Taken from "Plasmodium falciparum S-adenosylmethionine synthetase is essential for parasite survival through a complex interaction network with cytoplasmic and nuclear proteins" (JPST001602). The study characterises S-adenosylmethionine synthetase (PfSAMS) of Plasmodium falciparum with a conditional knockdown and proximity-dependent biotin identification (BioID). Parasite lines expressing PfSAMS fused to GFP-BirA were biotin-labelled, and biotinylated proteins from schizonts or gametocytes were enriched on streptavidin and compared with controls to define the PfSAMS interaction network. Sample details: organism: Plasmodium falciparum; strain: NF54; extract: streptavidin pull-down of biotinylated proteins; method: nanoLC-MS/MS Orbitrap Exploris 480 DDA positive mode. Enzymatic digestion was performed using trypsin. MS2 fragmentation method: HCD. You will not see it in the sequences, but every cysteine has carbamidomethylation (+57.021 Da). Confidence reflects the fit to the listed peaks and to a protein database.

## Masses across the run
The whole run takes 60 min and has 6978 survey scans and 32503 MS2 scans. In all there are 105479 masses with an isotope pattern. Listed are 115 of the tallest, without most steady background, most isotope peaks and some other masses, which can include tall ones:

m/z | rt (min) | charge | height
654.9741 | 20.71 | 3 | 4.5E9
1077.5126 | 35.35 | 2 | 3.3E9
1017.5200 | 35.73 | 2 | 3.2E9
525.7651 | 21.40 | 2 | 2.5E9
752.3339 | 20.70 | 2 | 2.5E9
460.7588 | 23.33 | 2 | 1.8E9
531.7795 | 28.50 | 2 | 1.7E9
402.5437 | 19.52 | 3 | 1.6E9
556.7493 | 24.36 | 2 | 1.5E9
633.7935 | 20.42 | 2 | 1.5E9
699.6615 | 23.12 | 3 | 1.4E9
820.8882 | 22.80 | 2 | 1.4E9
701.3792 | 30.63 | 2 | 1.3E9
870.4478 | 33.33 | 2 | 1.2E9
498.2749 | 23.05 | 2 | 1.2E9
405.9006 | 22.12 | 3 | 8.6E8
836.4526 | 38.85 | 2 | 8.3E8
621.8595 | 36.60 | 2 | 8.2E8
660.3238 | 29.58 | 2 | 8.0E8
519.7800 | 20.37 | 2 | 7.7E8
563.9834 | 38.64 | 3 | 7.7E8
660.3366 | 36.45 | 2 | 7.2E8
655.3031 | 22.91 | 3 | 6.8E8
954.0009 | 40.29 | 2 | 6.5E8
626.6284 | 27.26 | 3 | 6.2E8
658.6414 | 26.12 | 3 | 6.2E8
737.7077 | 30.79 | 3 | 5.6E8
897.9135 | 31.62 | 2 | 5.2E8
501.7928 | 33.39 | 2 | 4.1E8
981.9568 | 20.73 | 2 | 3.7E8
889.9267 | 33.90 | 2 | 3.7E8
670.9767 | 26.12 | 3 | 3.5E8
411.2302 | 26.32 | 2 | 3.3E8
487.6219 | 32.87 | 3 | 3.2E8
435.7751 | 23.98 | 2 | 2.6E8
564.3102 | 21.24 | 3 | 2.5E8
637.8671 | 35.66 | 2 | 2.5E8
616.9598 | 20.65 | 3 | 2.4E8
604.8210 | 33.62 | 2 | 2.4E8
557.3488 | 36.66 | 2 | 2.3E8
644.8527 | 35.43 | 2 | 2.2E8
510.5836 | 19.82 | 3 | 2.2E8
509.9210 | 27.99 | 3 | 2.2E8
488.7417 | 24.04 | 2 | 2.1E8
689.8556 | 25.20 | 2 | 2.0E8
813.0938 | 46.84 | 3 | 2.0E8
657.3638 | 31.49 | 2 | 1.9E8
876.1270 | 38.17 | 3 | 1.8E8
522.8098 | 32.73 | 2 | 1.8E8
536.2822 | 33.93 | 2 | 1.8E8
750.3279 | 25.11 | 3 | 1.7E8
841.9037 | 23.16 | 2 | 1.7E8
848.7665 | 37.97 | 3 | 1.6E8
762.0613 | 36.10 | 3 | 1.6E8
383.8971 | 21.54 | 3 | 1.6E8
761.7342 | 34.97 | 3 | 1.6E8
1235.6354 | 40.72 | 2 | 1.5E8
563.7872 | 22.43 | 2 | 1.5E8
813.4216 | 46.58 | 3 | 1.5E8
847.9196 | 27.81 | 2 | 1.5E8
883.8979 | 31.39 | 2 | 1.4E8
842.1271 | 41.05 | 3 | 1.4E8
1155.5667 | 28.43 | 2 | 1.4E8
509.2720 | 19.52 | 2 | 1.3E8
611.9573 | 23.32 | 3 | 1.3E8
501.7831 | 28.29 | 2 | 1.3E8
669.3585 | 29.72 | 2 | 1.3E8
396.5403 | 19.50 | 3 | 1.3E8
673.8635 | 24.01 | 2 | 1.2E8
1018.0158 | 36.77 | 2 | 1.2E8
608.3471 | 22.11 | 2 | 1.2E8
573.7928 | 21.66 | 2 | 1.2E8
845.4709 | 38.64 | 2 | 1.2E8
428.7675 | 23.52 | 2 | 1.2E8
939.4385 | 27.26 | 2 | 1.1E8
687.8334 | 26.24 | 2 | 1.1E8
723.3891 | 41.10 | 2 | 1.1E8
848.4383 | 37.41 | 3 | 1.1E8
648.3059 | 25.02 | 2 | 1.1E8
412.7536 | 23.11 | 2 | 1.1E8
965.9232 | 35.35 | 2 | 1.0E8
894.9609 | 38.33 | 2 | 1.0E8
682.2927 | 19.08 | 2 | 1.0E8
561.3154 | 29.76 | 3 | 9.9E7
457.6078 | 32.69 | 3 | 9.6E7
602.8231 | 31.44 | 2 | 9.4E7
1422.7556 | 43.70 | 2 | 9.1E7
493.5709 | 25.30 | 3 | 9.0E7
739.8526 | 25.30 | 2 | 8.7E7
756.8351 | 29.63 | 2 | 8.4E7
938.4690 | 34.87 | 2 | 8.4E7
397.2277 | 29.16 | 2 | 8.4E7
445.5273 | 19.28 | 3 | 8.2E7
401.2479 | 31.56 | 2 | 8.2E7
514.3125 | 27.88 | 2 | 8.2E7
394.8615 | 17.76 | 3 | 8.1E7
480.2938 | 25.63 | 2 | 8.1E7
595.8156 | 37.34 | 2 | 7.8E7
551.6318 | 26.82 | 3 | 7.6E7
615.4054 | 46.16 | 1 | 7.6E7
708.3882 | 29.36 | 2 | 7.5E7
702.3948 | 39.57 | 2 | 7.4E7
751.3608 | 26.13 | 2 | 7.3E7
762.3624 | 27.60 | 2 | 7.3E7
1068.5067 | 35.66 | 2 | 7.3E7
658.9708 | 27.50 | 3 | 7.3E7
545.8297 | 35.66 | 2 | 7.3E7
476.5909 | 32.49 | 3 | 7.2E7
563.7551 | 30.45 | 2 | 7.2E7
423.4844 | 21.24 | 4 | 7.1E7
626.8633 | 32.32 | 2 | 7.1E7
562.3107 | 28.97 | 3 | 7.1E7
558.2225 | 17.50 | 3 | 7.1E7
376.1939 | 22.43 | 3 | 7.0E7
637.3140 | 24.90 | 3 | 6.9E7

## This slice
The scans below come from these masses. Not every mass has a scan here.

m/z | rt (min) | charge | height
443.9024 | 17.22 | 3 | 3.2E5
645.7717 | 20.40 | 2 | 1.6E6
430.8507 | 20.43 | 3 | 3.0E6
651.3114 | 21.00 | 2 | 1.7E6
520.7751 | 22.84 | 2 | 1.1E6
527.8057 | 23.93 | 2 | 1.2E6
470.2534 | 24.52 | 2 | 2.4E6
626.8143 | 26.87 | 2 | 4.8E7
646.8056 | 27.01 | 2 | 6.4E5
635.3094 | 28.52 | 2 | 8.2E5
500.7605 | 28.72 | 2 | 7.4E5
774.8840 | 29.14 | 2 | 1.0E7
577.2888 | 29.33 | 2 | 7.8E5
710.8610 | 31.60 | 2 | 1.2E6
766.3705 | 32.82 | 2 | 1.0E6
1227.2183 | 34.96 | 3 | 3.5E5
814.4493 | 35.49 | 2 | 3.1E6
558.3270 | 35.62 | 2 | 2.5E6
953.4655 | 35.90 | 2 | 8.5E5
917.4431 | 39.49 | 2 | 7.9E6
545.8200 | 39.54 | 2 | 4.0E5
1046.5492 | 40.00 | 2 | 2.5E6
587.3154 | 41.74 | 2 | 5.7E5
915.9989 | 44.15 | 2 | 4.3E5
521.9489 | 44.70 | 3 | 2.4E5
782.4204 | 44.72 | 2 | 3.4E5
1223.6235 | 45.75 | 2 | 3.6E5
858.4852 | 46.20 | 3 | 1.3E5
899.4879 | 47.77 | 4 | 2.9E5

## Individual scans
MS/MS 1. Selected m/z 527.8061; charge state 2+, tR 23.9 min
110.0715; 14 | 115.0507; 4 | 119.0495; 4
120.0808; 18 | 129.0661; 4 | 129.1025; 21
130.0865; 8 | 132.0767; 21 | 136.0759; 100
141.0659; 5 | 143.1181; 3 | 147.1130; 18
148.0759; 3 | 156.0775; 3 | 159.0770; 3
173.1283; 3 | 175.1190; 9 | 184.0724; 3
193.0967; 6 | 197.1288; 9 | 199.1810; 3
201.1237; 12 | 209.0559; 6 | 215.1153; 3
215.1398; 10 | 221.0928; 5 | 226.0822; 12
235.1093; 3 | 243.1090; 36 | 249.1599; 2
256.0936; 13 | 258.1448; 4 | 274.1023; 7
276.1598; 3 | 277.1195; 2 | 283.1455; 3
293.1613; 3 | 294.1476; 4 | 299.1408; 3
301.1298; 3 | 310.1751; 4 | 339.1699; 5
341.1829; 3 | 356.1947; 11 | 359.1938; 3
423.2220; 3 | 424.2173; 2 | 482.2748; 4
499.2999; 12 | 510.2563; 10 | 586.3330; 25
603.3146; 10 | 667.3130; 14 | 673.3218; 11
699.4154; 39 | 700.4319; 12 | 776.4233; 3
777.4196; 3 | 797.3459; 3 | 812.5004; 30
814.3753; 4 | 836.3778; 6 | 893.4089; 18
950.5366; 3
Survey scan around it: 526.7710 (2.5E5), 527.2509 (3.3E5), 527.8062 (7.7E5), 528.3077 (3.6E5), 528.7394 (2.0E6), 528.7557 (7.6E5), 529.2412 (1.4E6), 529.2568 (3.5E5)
Identified fragments: 175.1190 -> y(1); 499.2999 -> y(4); 586.3330 -> y(5); 699.4154 -> y(6); 812.5004 -> y(7); 243.1090 -> b(2); 356.1947 -> b(3); 482.2748 -> y(4)-NH3; 226.0822 -> b(2)-NH3; 339.1699 -> b(3)-NH3; 215.1153 -> a(2)
ID: NQILSPINR
Reliability: 0.99
Probably mixed in: YGYYSFEK (2+), giving 147.1130 -> y(1); 221.0928 -> b(2); 423.2220 -> y(3); 510.2563 -> y(4); 673.3218 -> y(5); 893.4089 -> y(7)

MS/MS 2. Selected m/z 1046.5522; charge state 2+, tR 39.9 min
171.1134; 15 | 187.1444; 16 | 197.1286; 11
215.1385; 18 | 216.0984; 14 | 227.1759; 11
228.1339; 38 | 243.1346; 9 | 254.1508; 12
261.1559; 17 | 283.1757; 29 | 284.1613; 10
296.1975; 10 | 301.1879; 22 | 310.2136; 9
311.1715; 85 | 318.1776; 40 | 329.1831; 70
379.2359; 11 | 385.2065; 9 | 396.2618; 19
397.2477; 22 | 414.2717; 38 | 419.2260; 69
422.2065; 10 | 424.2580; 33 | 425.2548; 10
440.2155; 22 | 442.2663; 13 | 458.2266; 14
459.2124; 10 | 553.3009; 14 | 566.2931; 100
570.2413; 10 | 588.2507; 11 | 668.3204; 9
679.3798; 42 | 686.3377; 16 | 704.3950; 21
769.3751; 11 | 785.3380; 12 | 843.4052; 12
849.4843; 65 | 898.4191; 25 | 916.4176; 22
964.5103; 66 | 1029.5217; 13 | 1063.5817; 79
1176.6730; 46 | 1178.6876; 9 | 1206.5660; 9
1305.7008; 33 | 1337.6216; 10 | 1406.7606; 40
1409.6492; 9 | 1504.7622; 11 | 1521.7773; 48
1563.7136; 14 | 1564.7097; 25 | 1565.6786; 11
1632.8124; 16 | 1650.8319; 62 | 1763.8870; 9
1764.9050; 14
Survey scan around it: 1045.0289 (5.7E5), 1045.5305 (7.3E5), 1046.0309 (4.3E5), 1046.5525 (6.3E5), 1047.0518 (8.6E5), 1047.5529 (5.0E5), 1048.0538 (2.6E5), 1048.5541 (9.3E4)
Identified fragments: 261.1559 -> y(2); 318.1776 -> y(3); 419.2260 -> y(4); 566.2931 -> y(5); 679.3798 -> y(6); 849.4843 -> y(8); 964.5103 -> y(9); 1063.5817 -> y(10); 1176.6730 -> y(11); 1305.7008 -> y(12); 1406.7606 -> y(13); 1521.7773 -> y(14); 1650.8319 -> y(15); 1763.8870 -> y(16); 171.1134 -> b(2); 228.1339 -> b(3); 329.1831 -> b(4); 442.2663 -> b(5); 686.3377 -> b(7); 916.4176 -> b(9); 1029.5217 -> b(10); 1504.7622 -> y(14)-NH3; 1632.8124 -> y(15)-H2O; 311.1715 -> b(4)-H2O; 424.2580 -> b(5)-H2O; 553.3009 -> b(6)-H2O; 668.3204 -> b(7)-H2O; 769.3751 -> b(8)-H2O; 898.4191 -> b(9)-H2O; 301.1879 -> a(4); 414.2717 -> a(5); 187.1444 -> int TI-CO; 197.1286 -> int TI-H2O; 215.1385 -> int TI; 216.0984 -> int GGT; 227.1759 -> int LI; 243.1346 -> int IE; 385.2065 -> int IVDG; 459.2124 -> int TIED; 1764.9050 -> y(16) M+1
ID: LGGTIEDTEIVDGLIFTGNK
Reliability: 0.99

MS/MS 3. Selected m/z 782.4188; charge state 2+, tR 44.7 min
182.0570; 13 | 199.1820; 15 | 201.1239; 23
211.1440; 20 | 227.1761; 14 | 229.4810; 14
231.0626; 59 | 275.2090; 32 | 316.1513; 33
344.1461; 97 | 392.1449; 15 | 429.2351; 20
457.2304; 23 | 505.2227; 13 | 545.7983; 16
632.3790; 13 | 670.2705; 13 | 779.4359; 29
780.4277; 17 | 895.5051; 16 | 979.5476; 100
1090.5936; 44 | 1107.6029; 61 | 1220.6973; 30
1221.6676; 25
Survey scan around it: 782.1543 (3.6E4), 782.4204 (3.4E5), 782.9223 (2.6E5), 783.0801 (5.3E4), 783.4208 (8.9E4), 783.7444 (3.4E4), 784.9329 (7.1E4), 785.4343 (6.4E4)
Identified fragments: 275.2090 -> y(2); 779.4359 -> y(6); 979.5476 -> y(8); 1107.6029 -> y(9); 1220.6973 -> y(10); 231.0626 -> b(2); 344.1461 -> b(3); 457.2304 -> b(4); 1090.5936 -> y(9)-NH3; 545.7983 -> y(9)-NH3²⁺; 316.1513 -> a(3); 429.2351 -> a(4); 199.1820 -> int LL-CO; 201.1239 -> int SL; 227.1761 -> int LL; 392.1449 -> int FDE
ID: N[+0.9840]DLLQSLFDEIKK
Reliability: 0.95

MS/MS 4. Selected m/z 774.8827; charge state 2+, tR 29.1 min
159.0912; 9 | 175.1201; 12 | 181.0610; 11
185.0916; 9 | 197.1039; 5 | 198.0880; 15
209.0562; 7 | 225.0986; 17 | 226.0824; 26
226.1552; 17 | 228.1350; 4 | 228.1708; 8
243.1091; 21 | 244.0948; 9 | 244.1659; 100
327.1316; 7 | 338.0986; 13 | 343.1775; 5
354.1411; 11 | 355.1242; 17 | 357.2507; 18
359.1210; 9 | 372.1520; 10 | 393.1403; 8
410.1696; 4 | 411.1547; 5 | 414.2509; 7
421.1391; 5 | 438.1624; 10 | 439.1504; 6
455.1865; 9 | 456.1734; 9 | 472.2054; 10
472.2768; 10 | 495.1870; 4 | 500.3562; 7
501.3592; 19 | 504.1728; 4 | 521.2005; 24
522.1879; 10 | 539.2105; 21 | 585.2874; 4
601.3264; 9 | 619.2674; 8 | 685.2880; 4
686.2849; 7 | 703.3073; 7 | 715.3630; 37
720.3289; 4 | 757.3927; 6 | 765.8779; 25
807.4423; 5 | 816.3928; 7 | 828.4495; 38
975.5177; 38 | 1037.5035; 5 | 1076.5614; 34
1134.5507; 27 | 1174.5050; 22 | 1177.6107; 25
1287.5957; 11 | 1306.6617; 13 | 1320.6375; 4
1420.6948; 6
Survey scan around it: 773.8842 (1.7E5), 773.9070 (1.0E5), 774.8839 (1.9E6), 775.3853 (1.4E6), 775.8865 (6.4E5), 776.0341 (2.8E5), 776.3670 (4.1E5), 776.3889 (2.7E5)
Identified fragments: 244.1659 -> y(2); 357.2507 -> y(3); 472.2768 -> y(4); 601.3264 -> y(5); 715.3630 -> y(6); 828.4495 -> y(7); 975.5177 -> y(8); 1076.5614 -> y(9); 1177.6107 -> y(10); 1306.6617 -> y(11); 1420.6948 -> y(12); 243.1091 -> b(2); 372.1520 -> b(3); 226.1552 -> y(2)-H2O; 225.0986 -> b(2)-H2O; 226.0824 -> b(2)-NH3; 354.1411 -> b(3)-H2O; 355.1242 -> b(3)-NH3; 455.1865 -> b(4)-H2O; 456.1734 -> b(4)-NH3; 703.3073 -> b(6)-H2O; 816.3928 -> b(7)-H2O; 1174.5050 -> b(10)-H2O; 1287.5957 -> b(11)-H2O; 765.8779 -> parent-H2O²⁺; 228.1350 -> int LN; 244.0948 -> int NE; 359.1210 -> int NED; 472.2054 -> int LNED
ID: QNETTFLNEDLPK
Reliability: 0.99

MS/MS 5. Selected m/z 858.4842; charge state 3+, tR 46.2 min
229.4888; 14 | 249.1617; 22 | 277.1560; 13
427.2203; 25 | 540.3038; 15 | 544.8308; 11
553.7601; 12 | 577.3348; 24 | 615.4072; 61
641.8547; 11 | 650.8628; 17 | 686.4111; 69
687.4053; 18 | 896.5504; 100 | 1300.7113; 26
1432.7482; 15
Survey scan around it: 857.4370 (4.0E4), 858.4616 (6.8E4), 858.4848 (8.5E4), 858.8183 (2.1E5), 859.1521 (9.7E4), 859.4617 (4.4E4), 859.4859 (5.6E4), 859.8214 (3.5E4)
Identified fragments: 686.4111 -> y(6); 896.5504 -> y(8); 277.1560 -> b(2); 1300.7113 -> b(11); 650.8628 -> b(11)²⁺; 577.3348 -> b(10)-H2O²⁺; 641.8547 -> b(11)-H2O²⁺; 249.1617 -> a(2); 427.2203 -> int IPSE; 540.3038 -> int PSELL
ID: YIVKPLNLTEEMFVPIPSELLK
Reliability: 0.60
Not ruled out: something unlisted (confidence 0.40)

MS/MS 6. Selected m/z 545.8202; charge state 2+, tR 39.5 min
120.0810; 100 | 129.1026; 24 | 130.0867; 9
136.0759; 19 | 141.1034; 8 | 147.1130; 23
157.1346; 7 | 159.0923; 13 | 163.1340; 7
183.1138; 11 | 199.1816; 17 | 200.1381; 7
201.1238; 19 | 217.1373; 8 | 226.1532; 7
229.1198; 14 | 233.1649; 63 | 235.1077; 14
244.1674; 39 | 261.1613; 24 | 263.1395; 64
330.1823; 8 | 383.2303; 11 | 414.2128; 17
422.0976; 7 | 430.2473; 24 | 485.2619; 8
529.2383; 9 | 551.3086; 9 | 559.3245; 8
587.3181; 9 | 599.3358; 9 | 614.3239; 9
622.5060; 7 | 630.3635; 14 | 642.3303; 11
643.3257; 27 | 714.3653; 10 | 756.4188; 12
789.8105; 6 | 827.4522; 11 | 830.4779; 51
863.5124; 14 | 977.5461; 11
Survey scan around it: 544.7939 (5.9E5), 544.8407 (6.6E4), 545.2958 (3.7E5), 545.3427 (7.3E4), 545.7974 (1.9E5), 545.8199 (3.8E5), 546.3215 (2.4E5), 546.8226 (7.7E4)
Identified fragments: 147.1130 -> y(1); 244.1674 -> y(2); 430.2473 -> y(3); 630.3635 -> y(5); 830.4779 -> y(7); 977.5461 -> y(8); 261.1613 -> b(2); 129.1026 -> y(1)-H2O; 130.0867 -> y(1)-NH3; 330.1823 -> b(3)-H2O; 233.1649 -> a(2); 183.1138 -> int SL-H2O; 201.1238 -> int SL; 235.1077 -> int FS; 120.0810 -> imm F; 159.0923 -> imm W
ID: IFSLSIWPK
Reliability: 0.99

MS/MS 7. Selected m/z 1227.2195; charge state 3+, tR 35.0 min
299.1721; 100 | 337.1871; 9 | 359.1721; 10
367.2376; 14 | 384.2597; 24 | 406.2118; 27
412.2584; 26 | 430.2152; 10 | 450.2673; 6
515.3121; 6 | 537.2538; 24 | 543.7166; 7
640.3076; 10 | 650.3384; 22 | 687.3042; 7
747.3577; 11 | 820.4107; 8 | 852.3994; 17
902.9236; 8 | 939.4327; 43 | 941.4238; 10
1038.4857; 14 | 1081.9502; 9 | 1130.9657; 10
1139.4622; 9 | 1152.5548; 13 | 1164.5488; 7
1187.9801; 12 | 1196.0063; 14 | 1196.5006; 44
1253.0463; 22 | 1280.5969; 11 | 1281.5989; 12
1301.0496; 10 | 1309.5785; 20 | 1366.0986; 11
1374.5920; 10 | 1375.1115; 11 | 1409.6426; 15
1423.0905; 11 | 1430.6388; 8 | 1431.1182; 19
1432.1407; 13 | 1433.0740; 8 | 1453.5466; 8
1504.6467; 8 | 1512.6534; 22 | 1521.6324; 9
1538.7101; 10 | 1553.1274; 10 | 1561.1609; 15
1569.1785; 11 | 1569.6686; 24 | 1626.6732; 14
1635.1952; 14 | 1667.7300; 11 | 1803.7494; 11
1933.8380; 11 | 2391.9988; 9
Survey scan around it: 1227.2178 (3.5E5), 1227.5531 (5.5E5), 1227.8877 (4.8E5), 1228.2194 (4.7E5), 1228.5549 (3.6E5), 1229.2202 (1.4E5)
Identified fragments: 406.2118 -> y(3); 537.2538 -> y(4); 650.3384 -> y(5); 852.3994 -> y(7); 939.4327 -> y(8); 1038.4857 -> y(9); 1152.5548 -> y(10); 1280.5969 -> y(11); 1409.6426 -> y(12); 1081.9502 -> y(18)²⁺; 1196.0063 -> y(20)²⁺; 1430.6388 -> y(24)²⁺; 1569.1785 -> y(26)²⁺; 299.1721 -> b(3); 412.2584 -> b(4); 820.4107 -> b(7); 747.3577 -> y(6)-H2O; 640.3076 -> b(6)-NH3; 384.2597 -> a(4); 430.2152 -> int ANLM; 1281.5989 -> y(11) M+1; 1569.6686 -> y(26)²⁺ M+1
ID: LANLMNYNELINNDDEHEQEQNVSSDIMCVK
Reliability: 0.99

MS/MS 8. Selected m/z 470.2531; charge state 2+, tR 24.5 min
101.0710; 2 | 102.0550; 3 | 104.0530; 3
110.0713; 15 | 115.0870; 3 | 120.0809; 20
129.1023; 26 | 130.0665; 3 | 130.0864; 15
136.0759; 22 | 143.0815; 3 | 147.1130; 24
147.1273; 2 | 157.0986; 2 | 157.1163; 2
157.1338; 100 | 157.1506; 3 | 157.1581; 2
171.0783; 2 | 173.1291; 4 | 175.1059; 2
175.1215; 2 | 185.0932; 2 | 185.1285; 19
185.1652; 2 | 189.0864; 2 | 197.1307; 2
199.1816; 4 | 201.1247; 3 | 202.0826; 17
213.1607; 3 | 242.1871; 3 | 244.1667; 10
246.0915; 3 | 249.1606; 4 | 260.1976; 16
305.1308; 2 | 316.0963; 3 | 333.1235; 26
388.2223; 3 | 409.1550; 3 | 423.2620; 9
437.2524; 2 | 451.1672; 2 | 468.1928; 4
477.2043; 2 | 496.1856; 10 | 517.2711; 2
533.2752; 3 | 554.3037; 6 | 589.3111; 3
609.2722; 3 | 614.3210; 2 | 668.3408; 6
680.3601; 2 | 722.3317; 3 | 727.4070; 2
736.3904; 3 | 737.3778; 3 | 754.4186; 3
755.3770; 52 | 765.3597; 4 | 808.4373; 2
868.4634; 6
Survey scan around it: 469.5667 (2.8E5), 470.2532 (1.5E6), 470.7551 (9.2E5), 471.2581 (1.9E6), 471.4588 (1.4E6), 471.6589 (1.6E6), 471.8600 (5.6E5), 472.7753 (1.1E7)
Identified fragments: 147.1130 -> y(1); 260.1976 -> y(2); 423.2620 -> y(3); 554.3037 -> y(4); 668.3408 -> y(5); 755.3770 -> y(6); 868.4634 -> y(7); 185.1285 -> b(2); 129.1023 -> y(1)-H2O; 130.0864 -> y(1)-NH3; 242.1871 -> y(2)-H2O; 157.1338 -> a(2); 244.1667 -> a(3); 173.1291 -> int LS-CO; 201.1247 -> int LS; 202.0826 -> int SN; 246.0915 -> int NM; 333.1235 -> int SNM; 409.1550 -> int NMY; 496.1856 -> int SNMY; 104.0530 -> imm M; 136.0759 -> imm Y
ID: ALSNMYLK
Reliability: 0.99

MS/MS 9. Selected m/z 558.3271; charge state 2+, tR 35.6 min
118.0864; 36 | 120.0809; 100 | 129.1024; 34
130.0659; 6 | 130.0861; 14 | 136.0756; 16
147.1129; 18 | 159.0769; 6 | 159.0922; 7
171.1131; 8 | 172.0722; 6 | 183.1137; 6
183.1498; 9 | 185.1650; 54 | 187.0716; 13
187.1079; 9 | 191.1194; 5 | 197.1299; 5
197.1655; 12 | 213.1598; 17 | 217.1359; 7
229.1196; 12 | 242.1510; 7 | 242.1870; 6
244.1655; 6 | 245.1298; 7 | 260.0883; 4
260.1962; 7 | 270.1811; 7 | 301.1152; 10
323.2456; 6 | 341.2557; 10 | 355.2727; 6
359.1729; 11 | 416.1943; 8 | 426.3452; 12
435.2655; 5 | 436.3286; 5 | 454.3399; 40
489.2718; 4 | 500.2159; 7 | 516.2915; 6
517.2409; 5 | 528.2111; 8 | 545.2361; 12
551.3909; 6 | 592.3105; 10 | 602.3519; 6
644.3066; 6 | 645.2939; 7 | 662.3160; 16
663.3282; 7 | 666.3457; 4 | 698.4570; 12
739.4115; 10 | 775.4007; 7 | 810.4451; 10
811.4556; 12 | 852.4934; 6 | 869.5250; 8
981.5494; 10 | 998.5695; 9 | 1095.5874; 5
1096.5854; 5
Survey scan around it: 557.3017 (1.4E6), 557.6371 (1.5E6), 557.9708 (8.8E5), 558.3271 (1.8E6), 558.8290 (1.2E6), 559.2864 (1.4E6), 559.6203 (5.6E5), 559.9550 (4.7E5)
Identified fragments: 118.0864 -> y(1); 662.3160 -> y(6); 775.4007 -> y(7); 242.1870 -> b(2); 341.2557 -> b(3); 454.3399 -> b(4); 551.3909 -> b(5); 698.4570 -> b(6); 869.5250 -> b(8); 435.2655 -> b(8)²⁺; 998.5695 -> b(9); 229.1196 -> y(2)-H2O; 644.3066 -> y(6)-H2O; 645.2939 -> y(6)-NH3; 323.2456 -> b(3)-H2O; 436.3286 -> b(4)-H2O; 852.4934 -> b(8)-NH3; 981.5494 -> b(9)-NH3; 426.3452 -> a(4); 159.0769 -> int GE-CO; 172.0722 -> int NG; 185.1650 -> int LV-CO; 187.0716 -> int GE; 213.1598 -> int LV; 217.1359 -> int PF-CO; 245.1298 -> int PF; 301.1152 -> int NGE; 359.1729 -> int PFN; 416.1943 -> int PFNG; 545.2361 -> int PFNGE; 120.0809 -> imm F
ID: KLVLPFNGEV
Reliability: 0.99

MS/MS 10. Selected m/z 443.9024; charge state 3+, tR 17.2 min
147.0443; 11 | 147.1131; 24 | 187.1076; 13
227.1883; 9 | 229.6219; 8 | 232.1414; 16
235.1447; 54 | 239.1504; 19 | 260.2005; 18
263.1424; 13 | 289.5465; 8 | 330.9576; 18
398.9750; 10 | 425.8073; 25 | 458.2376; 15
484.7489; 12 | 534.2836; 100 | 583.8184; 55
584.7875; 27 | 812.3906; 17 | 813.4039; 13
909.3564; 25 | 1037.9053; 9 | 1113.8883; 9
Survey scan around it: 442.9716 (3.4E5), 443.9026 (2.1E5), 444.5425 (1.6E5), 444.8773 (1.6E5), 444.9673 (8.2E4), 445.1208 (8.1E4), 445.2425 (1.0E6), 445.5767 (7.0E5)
Identified fragments: none made
ID: no peptide assigned

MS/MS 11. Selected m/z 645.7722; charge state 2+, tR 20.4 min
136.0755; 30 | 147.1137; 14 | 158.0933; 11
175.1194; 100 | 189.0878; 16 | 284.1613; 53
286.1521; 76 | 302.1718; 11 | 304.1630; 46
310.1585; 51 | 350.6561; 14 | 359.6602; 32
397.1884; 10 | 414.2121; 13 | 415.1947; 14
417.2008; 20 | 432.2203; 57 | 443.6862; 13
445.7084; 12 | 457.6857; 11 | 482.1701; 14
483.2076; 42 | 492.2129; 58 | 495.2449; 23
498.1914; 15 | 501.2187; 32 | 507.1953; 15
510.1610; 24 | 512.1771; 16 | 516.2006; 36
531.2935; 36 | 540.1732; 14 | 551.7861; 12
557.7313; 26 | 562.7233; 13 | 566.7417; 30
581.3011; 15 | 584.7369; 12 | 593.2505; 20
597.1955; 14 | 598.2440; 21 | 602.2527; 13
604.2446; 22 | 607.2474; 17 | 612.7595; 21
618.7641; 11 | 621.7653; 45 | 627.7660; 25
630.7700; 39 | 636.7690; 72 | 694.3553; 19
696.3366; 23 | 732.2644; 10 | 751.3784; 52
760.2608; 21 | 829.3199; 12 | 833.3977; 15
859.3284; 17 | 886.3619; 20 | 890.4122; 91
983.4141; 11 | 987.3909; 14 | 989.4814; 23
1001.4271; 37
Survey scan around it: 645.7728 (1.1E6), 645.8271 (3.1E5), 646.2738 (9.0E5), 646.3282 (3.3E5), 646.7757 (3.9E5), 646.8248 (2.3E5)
Identified fragments: 175.1194 -> y(1); 304.1630 -> y(2); 432.2203 -> y(3); 531.2935 -> y(4); 694.3553 -> y(5); 751.3784 -> y(6); 1001.4271 -> y(8); 501.2187 -> y(8)²⁺; 566.7417 -> y(9)²⁺; 602.2527 -> y(10)²⁺; 540.1732 -> b(5); 597.1955 -> b(6); 760.2608 -> b(7); 859.3284 -> b(8); 987.3909 -> b(9); 158.0933 -> y(1)-NH3; 286.1521 -> y(2)-H2O; 414.2121 -> y(3)-H2O; 415.1947 -> y(3)-NH3; 886.3619 -> y(7)-H2O; 443.6862 -> y(7)-H2O²⁺; 983.4141 -> y(8)-H2O; 492.2129 -> y(8)-H2O²⁺; 557.7313 -> y(9)-H2O²⁺; 593.2505 -> y(10)-H2O²⁺; 512.1771 -> a(5); 732.2644 -> a(7); 636.7690 -> parent-H2O²⁺; 136.0755 -> imm Y
ID: SAMPEGYVQER and an aluminium ion in place of three protons (+23.958 Da), position not fixed by the fragments
Reliability: 0.90

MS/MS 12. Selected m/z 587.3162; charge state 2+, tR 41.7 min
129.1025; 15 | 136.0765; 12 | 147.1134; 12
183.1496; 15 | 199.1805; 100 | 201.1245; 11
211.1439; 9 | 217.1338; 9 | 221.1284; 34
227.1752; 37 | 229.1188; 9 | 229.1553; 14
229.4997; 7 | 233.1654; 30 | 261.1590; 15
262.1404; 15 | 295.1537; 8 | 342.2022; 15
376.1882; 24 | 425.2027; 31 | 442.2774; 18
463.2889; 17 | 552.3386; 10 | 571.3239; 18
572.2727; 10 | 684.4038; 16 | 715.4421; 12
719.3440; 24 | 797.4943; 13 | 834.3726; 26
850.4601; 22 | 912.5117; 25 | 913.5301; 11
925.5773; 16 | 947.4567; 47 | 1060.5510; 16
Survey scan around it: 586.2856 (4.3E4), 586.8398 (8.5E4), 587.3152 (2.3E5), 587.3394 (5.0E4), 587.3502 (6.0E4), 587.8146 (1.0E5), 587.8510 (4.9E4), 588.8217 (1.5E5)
Identified fragments: 147.1134 -> y(1); 262.1404 -> y(2); 425.2027 -> y(3); 572.2727 -> y(4); 719.3440 -> y(5); 834.3726 -> y(6); 947.4567 -> y(7); 1060.5510 -> y(8); 227.1752 -> b(2); 129.1025 -> y(1)-H2O; 199.1805 -> a(2); 201.1245 -> int LD-CO; 229.1188 -> int LD; 342.2022 -> int LLD; 136.0765 -> imm Y
ID: LLLDFFYDK
Reliability: 0.99
Probably mixed in: FLDLLEPLGR (2+), giving 261.1590 -> b(2); 376.1882 -> b(3); 442.2774 -> y(4); 571.3239 -> y(5); 684.4038 -> y(6); 797.4943 -> y(7)

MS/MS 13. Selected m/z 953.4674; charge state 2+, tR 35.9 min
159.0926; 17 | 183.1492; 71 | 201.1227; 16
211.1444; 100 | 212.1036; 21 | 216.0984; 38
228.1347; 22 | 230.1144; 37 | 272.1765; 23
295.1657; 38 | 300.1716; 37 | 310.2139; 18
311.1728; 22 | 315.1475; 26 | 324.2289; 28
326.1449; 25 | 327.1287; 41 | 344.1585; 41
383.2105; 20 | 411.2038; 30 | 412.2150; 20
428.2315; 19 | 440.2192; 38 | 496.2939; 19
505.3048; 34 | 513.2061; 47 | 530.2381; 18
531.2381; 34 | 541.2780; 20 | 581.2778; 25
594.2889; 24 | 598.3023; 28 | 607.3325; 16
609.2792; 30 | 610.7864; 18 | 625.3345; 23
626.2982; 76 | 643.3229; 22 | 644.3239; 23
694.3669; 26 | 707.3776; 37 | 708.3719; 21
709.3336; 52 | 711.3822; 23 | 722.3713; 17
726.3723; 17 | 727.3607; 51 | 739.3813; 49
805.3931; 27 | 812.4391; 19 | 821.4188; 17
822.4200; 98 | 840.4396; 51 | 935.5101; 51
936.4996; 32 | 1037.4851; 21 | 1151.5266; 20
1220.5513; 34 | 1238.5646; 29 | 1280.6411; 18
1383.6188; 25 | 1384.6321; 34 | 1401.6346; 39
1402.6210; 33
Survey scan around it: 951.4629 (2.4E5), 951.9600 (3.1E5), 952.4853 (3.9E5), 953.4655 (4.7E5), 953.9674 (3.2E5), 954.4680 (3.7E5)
Identified fragments: none made
ID: not identified

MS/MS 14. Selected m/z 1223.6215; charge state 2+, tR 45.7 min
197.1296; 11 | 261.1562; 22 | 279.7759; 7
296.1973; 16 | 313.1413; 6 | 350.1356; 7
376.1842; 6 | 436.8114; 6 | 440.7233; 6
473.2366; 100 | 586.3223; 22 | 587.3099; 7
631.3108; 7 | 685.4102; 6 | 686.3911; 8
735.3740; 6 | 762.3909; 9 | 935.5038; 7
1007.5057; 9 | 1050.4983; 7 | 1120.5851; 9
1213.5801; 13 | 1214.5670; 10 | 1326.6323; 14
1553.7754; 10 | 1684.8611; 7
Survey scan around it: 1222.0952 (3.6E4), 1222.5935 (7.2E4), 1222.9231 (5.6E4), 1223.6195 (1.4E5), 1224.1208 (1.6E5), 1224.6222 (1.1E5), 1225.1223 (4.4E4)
Identified fragments: 261.1562 -> y(2); 376.1842 -> y(3); 473.2366 -> y(4); 586.3223 -> y(5); 1050.4983 -> y(9); 1213.5801 -> y(10); 1326.6323 -> y(11); 1553.7754 -> y(13); 762.3909 -> b(7); 1007.5057 -> b(9); 1120.5851 -> b(10); 197.1296 -> b(2)-H2O; 296.1973 -> b(3)-H2O; 350.1356 -> int DAY
ID: ITVVDAYMNIIYDSYVIPDNK
Reliability: 0.99

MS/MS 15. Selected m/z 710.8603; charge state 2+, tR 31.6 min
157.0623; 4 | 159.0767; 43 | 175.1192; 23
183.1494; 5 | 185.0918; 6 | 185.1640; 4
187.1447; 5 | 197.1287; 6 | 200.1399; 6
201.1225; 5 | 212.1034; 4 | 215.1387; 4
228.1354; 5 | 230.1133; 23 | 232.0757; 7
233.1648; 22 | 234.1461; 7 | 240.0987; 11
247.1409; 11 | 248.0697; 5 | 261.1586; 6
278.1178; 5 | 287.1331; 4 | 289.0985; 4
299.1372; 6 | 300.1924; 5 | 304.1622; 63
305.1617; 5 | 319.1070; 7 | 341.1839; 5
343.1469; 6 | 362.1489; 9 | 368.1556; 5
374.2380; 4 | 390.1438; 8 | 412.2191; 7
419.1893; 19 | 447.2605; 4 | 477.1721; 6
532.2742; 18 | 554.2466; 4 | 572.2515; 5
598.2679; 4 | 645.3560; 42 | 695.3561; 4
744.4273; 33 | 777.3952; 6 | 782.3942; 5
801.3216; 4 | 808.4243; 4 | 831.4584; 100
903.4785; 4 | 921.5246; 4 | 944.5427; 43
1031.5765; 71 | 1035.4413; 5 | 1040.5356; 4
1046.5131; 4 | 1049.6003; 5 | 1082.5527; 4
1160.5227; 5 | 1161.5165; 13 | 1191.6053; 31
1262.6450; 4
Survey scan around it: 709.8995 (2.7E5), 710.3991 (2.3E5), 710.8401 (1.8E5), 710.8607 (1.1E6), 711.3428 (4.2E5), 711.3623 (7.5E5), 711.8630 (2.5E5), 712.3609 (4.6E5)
Identified fragments: 175.1192 -> y(1); 304.1622 -> y(2); 419.1893 -> y(3); 532.2742 -> y(4); 645.3560 -> y(5); 744.4273 -> y(6); 831.4584 -> y(7); 944.5427 -> y(8); 1031.5765 -> y(9); 1191.6053 -> y(10); 1262.6450 -> y(11); 159.0767 -> b(2); 230.1133 -> b(3); 390.1438 -> b(4); 477.1721 -> b(5); 287.1331 -> y(2)-NH3; 212.1034 -> b(3)-H2O; 572.2515 -> b(6)-H2O; 362.1489 -> a(4); 201.1225 -> int SL; 232.0757 -> int AC; 248.0697 -> int CS; 289.0985 -> int GAC; 300.1924 -> int LSV; 319.1070 -> int ACS
ID: TGACSLSVLIDER
Reliability: 0.99

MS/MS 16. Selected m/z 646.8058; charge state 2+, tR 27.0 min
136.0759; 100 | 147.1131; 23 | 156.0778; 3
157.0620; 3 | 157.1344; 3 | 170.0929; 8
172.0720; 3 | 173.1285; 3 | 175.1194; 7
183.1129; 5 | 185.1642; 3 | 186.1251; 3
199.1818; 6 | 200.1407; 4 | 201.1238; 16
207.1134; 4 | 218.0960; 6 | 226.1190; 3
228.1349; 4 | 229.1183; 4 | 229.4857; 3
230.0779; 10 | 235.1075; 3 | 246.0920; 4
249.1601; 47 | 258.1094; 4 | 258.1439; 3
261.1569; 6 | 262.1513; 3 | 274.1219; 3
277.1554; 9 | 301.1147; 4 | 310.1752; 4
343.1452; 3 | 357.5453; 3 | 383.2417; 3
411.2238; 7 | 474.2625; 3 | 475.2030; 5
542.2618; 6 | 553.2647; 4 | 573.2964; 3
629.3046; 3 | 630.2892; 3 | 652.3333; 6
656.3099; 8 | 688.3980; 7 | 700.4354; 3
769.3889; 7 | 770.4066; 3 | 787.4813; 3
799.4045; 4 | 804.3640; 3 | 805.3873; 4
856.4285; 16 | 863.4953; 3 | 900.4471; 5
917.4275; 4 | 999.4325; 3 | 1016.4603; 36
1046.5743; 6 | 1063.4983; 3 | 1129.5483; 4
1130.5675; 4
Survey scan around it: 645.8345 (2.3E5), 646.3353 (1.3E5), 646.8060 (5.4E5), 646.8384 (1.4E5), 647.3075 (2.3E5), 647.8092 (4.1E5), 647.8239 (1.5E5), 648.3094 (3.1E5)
Identified fragments: 147.1131 -> y(1); 310.1752 -> y(2); 411.2238 -> y(3); 542.2618 -> y(4); 656.3099 -> y(5); 769.3889 -> y(6); 856.4285 -> y(7); 1016.4603 -> y(8); 1129.5483 -> y(9); 277.1554 -> b(2); 999.4325 -> y(8)-NH3; 249.1601 -> a(2); 173.1285 -> int SL-CO; 183.1129 -> int SL-H2O; 200.1407 -> int LN-CO; 201.1238 -> int SL; 218.0960 -> int NM-CO; 228.1349 -> int LN; 246.0920 -> int NM; 274.1219 -> int LC; 136.0759 -> imm Y
ID: YLCSLNMTYK
Reliability: 0.99

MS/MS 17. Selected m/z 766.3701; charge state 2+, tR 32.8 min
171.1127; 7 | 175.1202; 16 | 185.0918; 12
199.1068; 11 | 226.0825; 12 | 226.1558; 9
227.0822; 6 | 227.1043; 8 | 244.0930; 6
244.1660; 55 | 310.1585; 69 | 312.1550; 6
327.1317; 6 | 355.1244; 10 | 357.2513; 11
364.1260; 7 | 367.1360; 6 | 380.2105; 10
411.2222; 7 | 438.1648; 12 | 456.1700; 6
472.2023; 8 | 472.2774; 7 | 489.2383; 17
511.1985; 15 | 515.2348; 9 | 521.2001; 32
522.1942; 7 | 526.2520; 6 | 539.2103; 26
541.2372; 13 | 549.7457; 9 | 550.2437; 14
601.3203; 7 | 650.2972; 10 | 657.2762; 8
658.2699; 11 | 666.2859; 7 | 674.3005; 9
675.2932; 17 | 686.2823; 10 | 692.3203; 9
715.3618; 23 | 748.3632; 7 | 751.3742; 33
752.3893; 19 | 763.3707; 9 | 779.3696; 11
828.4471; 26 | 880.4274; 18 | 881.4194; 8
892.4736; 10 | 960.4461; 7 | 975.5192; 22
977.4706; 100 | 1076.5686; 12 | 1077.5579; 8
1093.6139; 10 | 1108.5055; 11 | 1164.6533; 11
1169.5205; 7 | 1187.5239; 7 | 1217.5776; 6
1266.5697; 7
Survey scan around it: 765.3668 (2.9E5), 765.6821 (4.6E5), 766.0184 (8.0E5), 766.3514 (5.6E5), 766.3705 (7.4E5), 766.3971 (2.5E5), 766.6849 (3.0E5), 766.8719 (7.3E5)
Compared with scan 4, this peptide measures about 17.03 Da lighter. Shared peaks include that scan's y(2), y(3), y(4), y(5), y(6), y(7), y(8) and y(9). Shifted by that mass: scan 4's b(2) to 226.0825, b(3) to 355.1244.
Identified fragments: 244.1660 -> y(2); 357.2513 -> y(3); 472.2774 -> y(4); 601.3203 -> y(5); 715.3618 -> y(6); 828.4471 -> y(7); 975.5192 -> y(8); 1076.5686 -> y(9); 226.0825 -> b(2); 355.1244 -> b(3); 456.1700 -> b(4); 226.1558 -> y(2)-H2O; 438.1648 -> b(4)-H2O; 539.2103 -> b(5)-H2O; 686.2823 -> b(6)-H2O; 327.1317 -> a(3); 472.2023 -> int LNED
ID: [-17.0265]-QNETTFLNEDLPK
Reliability: 0.99

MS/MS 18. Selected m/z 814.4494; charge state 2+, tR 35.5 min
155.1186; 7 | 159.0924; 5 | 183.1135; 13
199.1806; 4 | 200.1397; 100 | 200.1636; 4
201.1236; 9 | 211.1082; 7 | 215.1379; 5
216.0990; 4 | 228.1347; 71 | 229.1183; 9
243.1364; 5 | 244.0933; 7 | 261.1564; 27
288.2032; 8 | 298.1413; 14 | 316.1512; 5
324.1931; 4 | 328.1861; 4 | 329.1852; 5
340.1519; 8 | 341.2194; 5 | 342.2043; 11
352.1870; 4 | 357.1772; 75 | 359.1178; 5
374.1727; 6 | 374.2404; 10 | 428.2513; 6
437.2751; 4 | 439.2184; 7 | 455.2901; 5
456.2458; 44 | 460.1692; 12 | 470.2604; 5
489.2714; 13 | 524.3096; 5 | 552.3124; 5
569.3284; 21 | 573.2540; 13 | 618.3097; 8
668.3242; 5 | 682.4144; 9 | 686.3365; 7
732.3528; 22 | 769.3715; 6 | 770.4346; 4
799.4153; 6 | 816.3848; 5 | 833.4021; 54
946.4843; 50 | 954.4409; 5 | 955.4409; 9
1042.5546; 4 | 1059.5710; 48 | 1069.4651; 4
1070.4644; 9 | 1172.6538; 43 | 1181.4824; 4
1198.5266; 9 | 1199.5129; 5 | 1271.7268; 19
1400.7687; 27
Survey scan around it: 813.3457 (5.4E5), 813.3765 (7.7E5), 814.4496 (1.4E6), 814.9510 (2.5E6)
Identified fragments: 261.1564 -> y(2); 374.2404 -> y(3); 489.2714 -> y(4); 618.3097 -> y(5); 732.3528 -> y(6); 833.4021 -> y(7); 946.4843 -> y(8); 1059.5710 -> y(9); 1172.6538 -> y(10); 1271.7268 -> y(11); 1400.7687 -> y(12); 228.1347 -> b(2); 357.1772 -> b(3); 456.2458 -> b(4); 569.3284 -> b(5); 682.4144 -> b(6); 211.1082 -> b(2)-NH3; 340.1519 -> b(3)-NH3; 439.2184 -> b(4)-NH3; 200.1397 -> a(2); 329.1852 -> a(3); 428.2513 -> a(4); 201.1236 -> int EV-CO; 215.1379 -> int IT; 216.0990 -> int TN; 229.1183 -> int EV; 243.1364 -> int IE; 244.0933 -> int NE; 324.1931 -> int IEV-H2O; 342.2043 -> int IEV; 359.1178 -> int NED; 455.2901 -> int IEVL; 460.1692 -> int TNED
ID: NIEVLLITNEDINK
Reliability: 0.99

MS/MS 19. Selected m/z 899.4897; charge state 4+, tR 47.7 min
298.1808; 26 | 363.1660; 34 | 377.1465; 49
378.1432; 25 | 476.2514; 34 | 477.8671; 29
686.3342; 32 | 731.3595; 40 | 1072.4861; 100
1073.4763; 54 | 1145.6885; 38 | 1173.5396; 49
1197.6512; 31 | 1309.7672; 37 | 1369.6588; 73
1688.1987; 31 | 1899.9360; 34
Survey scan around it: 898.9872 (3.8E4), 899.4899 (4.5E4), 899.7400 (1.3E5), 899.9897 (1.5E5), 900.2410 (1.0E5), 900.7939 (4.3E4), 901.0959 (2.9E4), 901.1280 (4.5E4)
Identified fragments: 731.3595 -> y(6); 1072.4861 -> y(9); 1173.5396 -> y(10); 1369.6588 -> y(12); 476.2514 -> b(4); 363.1660 -> int SQF
ID: ISQFLIDVVDSYIIKPIPALPVTPDEPHHNNI
Reliability: 0.60
Not ruled out: something unlisted (confidence 0.40)

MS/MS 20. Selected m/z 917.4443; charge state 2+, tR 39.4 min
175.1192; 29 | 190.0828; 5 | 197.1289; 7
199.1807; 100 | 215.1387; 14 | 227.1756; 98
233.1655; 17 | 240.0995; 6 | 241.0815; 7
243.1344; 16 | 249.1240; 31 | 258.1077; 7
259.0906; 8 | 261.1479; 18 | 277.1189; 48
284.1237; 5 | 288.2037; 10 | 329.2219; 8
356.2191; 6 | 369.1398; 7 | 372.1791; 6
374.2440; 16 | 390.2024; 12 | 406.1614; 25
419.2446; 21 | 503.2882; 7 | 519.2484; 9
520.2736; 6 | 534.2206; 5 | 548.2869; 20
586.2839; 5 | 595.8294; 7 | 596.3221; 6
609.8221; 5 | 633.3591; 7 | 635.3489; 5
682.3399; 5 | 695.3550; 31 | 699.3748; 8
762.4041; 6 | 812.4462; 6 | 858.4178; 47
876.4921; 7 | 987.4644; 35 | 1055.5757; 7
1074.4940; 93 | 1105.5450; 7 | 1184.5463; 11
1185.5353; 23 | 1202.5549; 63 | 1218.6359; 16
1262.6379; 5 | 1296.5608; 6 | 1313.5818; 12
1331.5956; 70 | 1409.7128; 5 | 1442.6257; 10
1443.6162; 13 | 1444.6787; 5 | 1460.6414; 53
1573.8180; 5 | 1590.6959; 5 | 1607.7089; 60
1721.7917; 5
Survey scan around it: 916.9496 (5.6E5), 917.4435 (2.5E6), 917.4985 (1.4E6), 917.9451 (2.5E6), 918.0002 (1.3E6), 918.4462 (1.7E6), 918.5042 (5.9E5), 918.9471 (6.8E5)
Identified fragments: 175.1192 -> y(1); 288.2037 -> y(2); 419.2446 -> y(3); 548.2869 -> y(4); 695.3550 -> y(5); 858.4178 -> y(6); 987.4644 -> y(7); 1074.4940 -> y(8); 1202.5549 -> y(9); 1331.5956 -> y(10); 1460.6414 -> y(11); 1607.7089 -> y(12); 227.1756 -> b(2); 374.2440 -> b(3); 503.2882 -> b(4); 1184.5463 -> y(9)-H2O; 1185.5353 -> y(9)-NH3; 1313.5818 -> y(10)-H2O; 1442.6257 -> y(11)-H2O; 1443.6162 -> y(11)-NH3; 199.1807 -> a(2); 240.0995 -> int EQ-H2O; 241.0815 -> int EE-H2O; 249.1240 -> int FE-CO; 258.1077 -> int EQ; 259.0906 -> int EE; 277.1189 -> int FE; 390.2024 -> int LFE; 406.1614 -> int FEE; 519.2484 -> int LFEE; 534.2206 -> int FEEQ
ID: ILFEEQSEYFEMLR
Reliability: 0.99

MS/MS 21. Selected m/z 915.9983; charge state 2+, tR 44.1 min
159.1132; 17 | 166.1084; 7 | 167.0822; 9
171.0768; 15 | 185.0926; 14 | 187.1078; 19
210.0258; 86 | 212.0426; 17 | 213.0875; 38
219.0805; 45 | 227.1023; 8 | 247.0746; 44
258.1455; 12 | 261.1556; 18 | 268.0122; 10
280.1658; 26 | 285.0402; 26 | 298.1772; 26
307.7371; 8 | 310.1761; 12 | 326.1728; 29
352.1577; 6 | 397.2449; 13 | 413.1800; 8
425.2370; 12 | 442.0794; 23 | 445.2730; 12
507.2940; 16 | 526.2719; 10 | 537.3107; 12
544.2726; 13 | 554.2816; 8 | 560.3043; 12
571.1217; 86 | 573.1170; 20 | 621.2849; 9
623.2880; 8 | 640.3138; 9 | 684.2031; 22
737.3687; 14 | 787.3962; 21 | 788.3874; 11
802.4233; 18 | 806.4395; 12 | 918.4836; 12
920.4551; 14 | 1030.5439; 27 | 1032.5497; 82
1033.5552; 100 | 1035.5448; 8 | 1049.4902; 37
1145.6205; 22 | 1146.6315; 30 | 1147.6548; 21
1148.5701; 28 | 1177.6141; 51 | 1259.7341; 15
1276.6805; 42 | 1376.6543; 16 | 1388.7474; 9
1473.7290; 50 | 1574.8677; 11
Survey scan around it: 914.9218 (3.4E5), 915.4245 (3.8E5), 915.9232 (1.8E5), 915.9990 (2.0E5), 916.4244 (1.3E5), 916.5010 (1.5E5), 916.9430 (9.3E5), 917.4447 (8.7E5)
Identified fragments: 261.1556 -> y(3); 445.2730 -> y(5); 560.3043 -> y(6); 802.4233 -> y(8); 1030.5439 -> y(10); 1177.6141 -> y(11); 1276.6805 -> y(12); 187.1078 -> b(2); 258.1455 -> b(3); 159.1132 -> a(2)
ID: SVAPSIVFIDEIDAIGGK
Reliability: 0.99
Probably mixed in: DMLPDIVENYVSFYK (2+), giving 247.0746 -> b(2); 310.1761 -> y(2); 920.4551 -> y(7); 1049.4902 -> y(8); 1148.5701 -> y(9); 1473.7290 -> y(12)

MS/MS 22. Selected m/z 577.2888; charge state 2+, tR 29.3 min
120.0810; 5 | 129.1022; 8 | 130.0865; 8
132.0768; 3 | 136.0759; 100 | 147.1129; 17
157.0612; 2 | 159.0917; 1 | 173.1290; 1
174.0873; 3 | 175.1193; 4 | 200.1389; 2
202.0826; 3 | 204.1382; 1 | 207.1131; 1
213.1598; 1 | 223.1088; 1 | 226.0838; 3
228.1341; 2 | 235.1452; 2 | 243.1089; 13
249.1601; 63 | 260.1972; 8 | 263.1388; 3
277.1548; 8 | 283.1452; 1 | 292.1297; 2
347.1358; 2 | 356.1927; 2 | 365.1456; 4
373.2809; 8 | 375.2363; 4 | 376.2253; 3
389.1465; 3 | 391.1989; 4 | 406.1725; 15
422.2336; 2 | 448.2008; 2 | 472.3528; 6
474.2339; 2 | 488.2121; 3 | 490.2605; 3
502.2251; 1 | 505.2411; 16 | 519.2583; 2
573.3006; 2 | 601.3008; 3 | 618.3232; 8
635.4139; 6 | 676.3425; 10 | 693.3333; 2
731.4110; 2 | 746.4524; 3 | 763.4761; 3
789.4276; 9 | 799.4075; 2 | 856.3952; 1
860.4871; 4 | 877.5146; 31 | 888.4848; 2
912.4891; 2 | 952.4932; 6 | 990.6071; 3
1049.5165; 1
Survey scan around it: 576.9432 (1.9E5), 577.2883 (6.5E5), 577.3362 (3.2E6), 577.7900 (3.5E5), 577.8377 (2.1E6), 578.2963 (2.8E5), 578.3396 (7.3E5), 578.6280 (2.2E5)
Identified fragments: 175.1193 -> y(1); 375.2363 -> y(3); 490.2605 -> y(4); 676.3425 -> y(5); 789.4276 -> y(6); 952.4932 -> y(7); 202.0826 -> b(2); 365.1456 -> b(3); 347.1358 -> b(3)-H2O; 174.0873 -> a(2); 136.0759 -> imm Y; 159.0917 -> imm W
ID: NSYLWDTVR
Reliability: 0.99
Probably mixed in: YINQYVIIK (2+), giving 147.1129 -> y(1); 260.1972 -> y(2); 277.1548 -> b(2); 373.2809 -> y(3); 391.1989 -> b(3); 472.3528 -> y(4); 519.2583 -> b(4); 635.4139 -> y(5); 763.4761 -> y(6); 877.5146 -> y(7); 990.6071 -> y(8)

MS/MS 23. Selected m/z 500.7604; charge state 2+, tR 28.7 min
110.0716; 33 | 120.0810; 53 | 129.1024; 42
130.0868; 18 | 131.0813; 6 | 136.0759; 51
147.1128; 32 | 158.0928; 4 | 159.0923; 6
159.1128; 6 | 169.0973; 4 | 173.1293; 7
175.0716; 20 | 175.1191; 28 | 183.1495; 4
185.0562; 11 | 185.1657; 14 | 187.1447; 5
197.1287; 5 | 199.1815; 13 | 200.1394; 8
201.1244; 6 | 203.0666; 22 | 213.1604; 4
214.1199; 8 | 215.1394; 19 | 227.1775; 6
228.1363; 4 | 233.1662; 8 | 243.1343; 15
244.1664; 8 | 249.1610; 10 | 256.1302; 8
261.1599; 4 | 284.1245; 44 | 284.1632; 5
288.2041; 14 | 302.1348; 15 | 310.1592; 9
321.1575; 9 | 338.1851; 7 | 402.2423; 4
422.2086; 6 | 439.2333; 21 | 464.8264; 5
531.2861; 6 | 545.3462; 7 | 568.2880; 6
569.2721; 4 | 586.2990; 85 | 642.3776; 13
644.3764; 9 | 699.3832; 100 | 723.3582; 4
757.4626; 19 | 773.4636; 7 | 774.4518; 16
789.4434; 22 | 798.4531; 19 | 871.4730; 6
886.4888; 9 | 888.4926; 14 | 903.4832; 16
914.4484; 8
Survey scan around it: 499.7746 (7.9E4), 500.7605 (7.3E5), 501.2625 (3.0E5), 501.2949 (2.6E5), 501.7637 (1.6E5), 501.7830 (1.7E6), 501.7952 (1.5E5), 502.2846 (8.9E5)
Identified fragments: 175.1191 -> y(1); 338.1851 -> y(2); 439.2333 -> y(3); 586.2990 -> y(4); 699.3832 -> y(5); 798.4531 -> y(6); 203.0666 -> b(2); 302.1348 -> b(3); 158.0928 -> y(1)-NH3; 321.1575 -> y(2)-NH3; 422.2086 -> y(3)-NH3; 568.2880 -> y(4)-H2O; 569.2721 -> y(4)-NH3; 185.0562 -> b(2)-H2O; 284.1245 -> b(3)-H2O; 175.0716 -> a(2); 185.1657 -> int VL-CO; 213.1604 -> int VL; 233.1662 -> int LF-CO; 261.1599 -> int LF; 120.0810 -> imm F; 136.0759 -> imm Y
ID: DSVLFTYR
Reliability: 0.99

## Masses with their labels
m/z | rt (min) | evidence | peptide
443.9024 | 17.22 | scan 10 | unknown
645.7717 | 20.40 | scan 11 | SAMPEGYVQER with an aluminium ion in place of three protons (+23.958 Da); the site is not settled
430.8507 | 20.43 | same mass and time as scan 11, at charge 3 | SAMPEGYVQER with an aluminium ion in place of three protons (+23.958 Da) (unlocalised)
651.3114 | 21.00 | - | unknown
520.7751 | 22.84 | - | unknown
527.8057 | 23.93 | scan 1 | NQILSPINR
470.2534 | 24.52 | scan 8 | ALSNMYLK
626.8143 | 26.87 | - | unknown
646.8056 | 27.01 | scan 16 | YLCSLNMTYK
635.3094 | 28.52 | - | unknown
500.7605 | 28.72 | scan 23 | DSVLFTYR
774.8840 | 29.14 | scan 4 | QNETTFLNEDLPK
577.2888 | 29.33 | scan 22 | NSYLWDTVR
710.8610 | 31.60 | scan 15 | TGACSLSVLIDER
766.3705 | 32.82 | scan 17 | [-17.0265]-QNETTFLNEDLPK
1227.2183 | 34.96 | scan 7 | LANLMNYNELINNDDEHEQEQNVSSDIMCVK
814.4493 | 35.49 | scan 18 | NIEVLLITNEDINK
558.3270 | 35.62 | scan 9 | KLVLPFNGEV
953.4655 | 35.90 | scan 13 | unknown
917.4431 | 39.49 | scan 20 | ILFEEQSEYFEMLR
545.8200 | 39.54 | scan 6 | IFSLSIWPK
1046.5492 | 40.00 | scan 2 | LGGTIEDTEIVDGLIFTGNK
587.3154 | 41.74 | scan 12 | LLLDFFYDK
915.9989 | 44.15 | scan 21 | SVAPSIVFIDEIDAIGGK
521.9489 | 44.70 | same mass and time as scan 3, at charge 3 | N[+0.9840]DLLQSLFDEIKK
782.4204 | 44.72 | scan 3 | N[+0.9840]DLLQSLFDEIKK
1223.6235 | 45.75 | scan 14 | ITVVDAYMNIIYDSYVIPDNK
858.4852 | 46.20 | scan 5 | YIVKPLNLTEEMFVPIPSELLK (uncertain)
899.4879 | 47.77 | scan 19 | ISQFLIDVVDSYIIKPIPALPVTPDEPHHNNI (uncertain)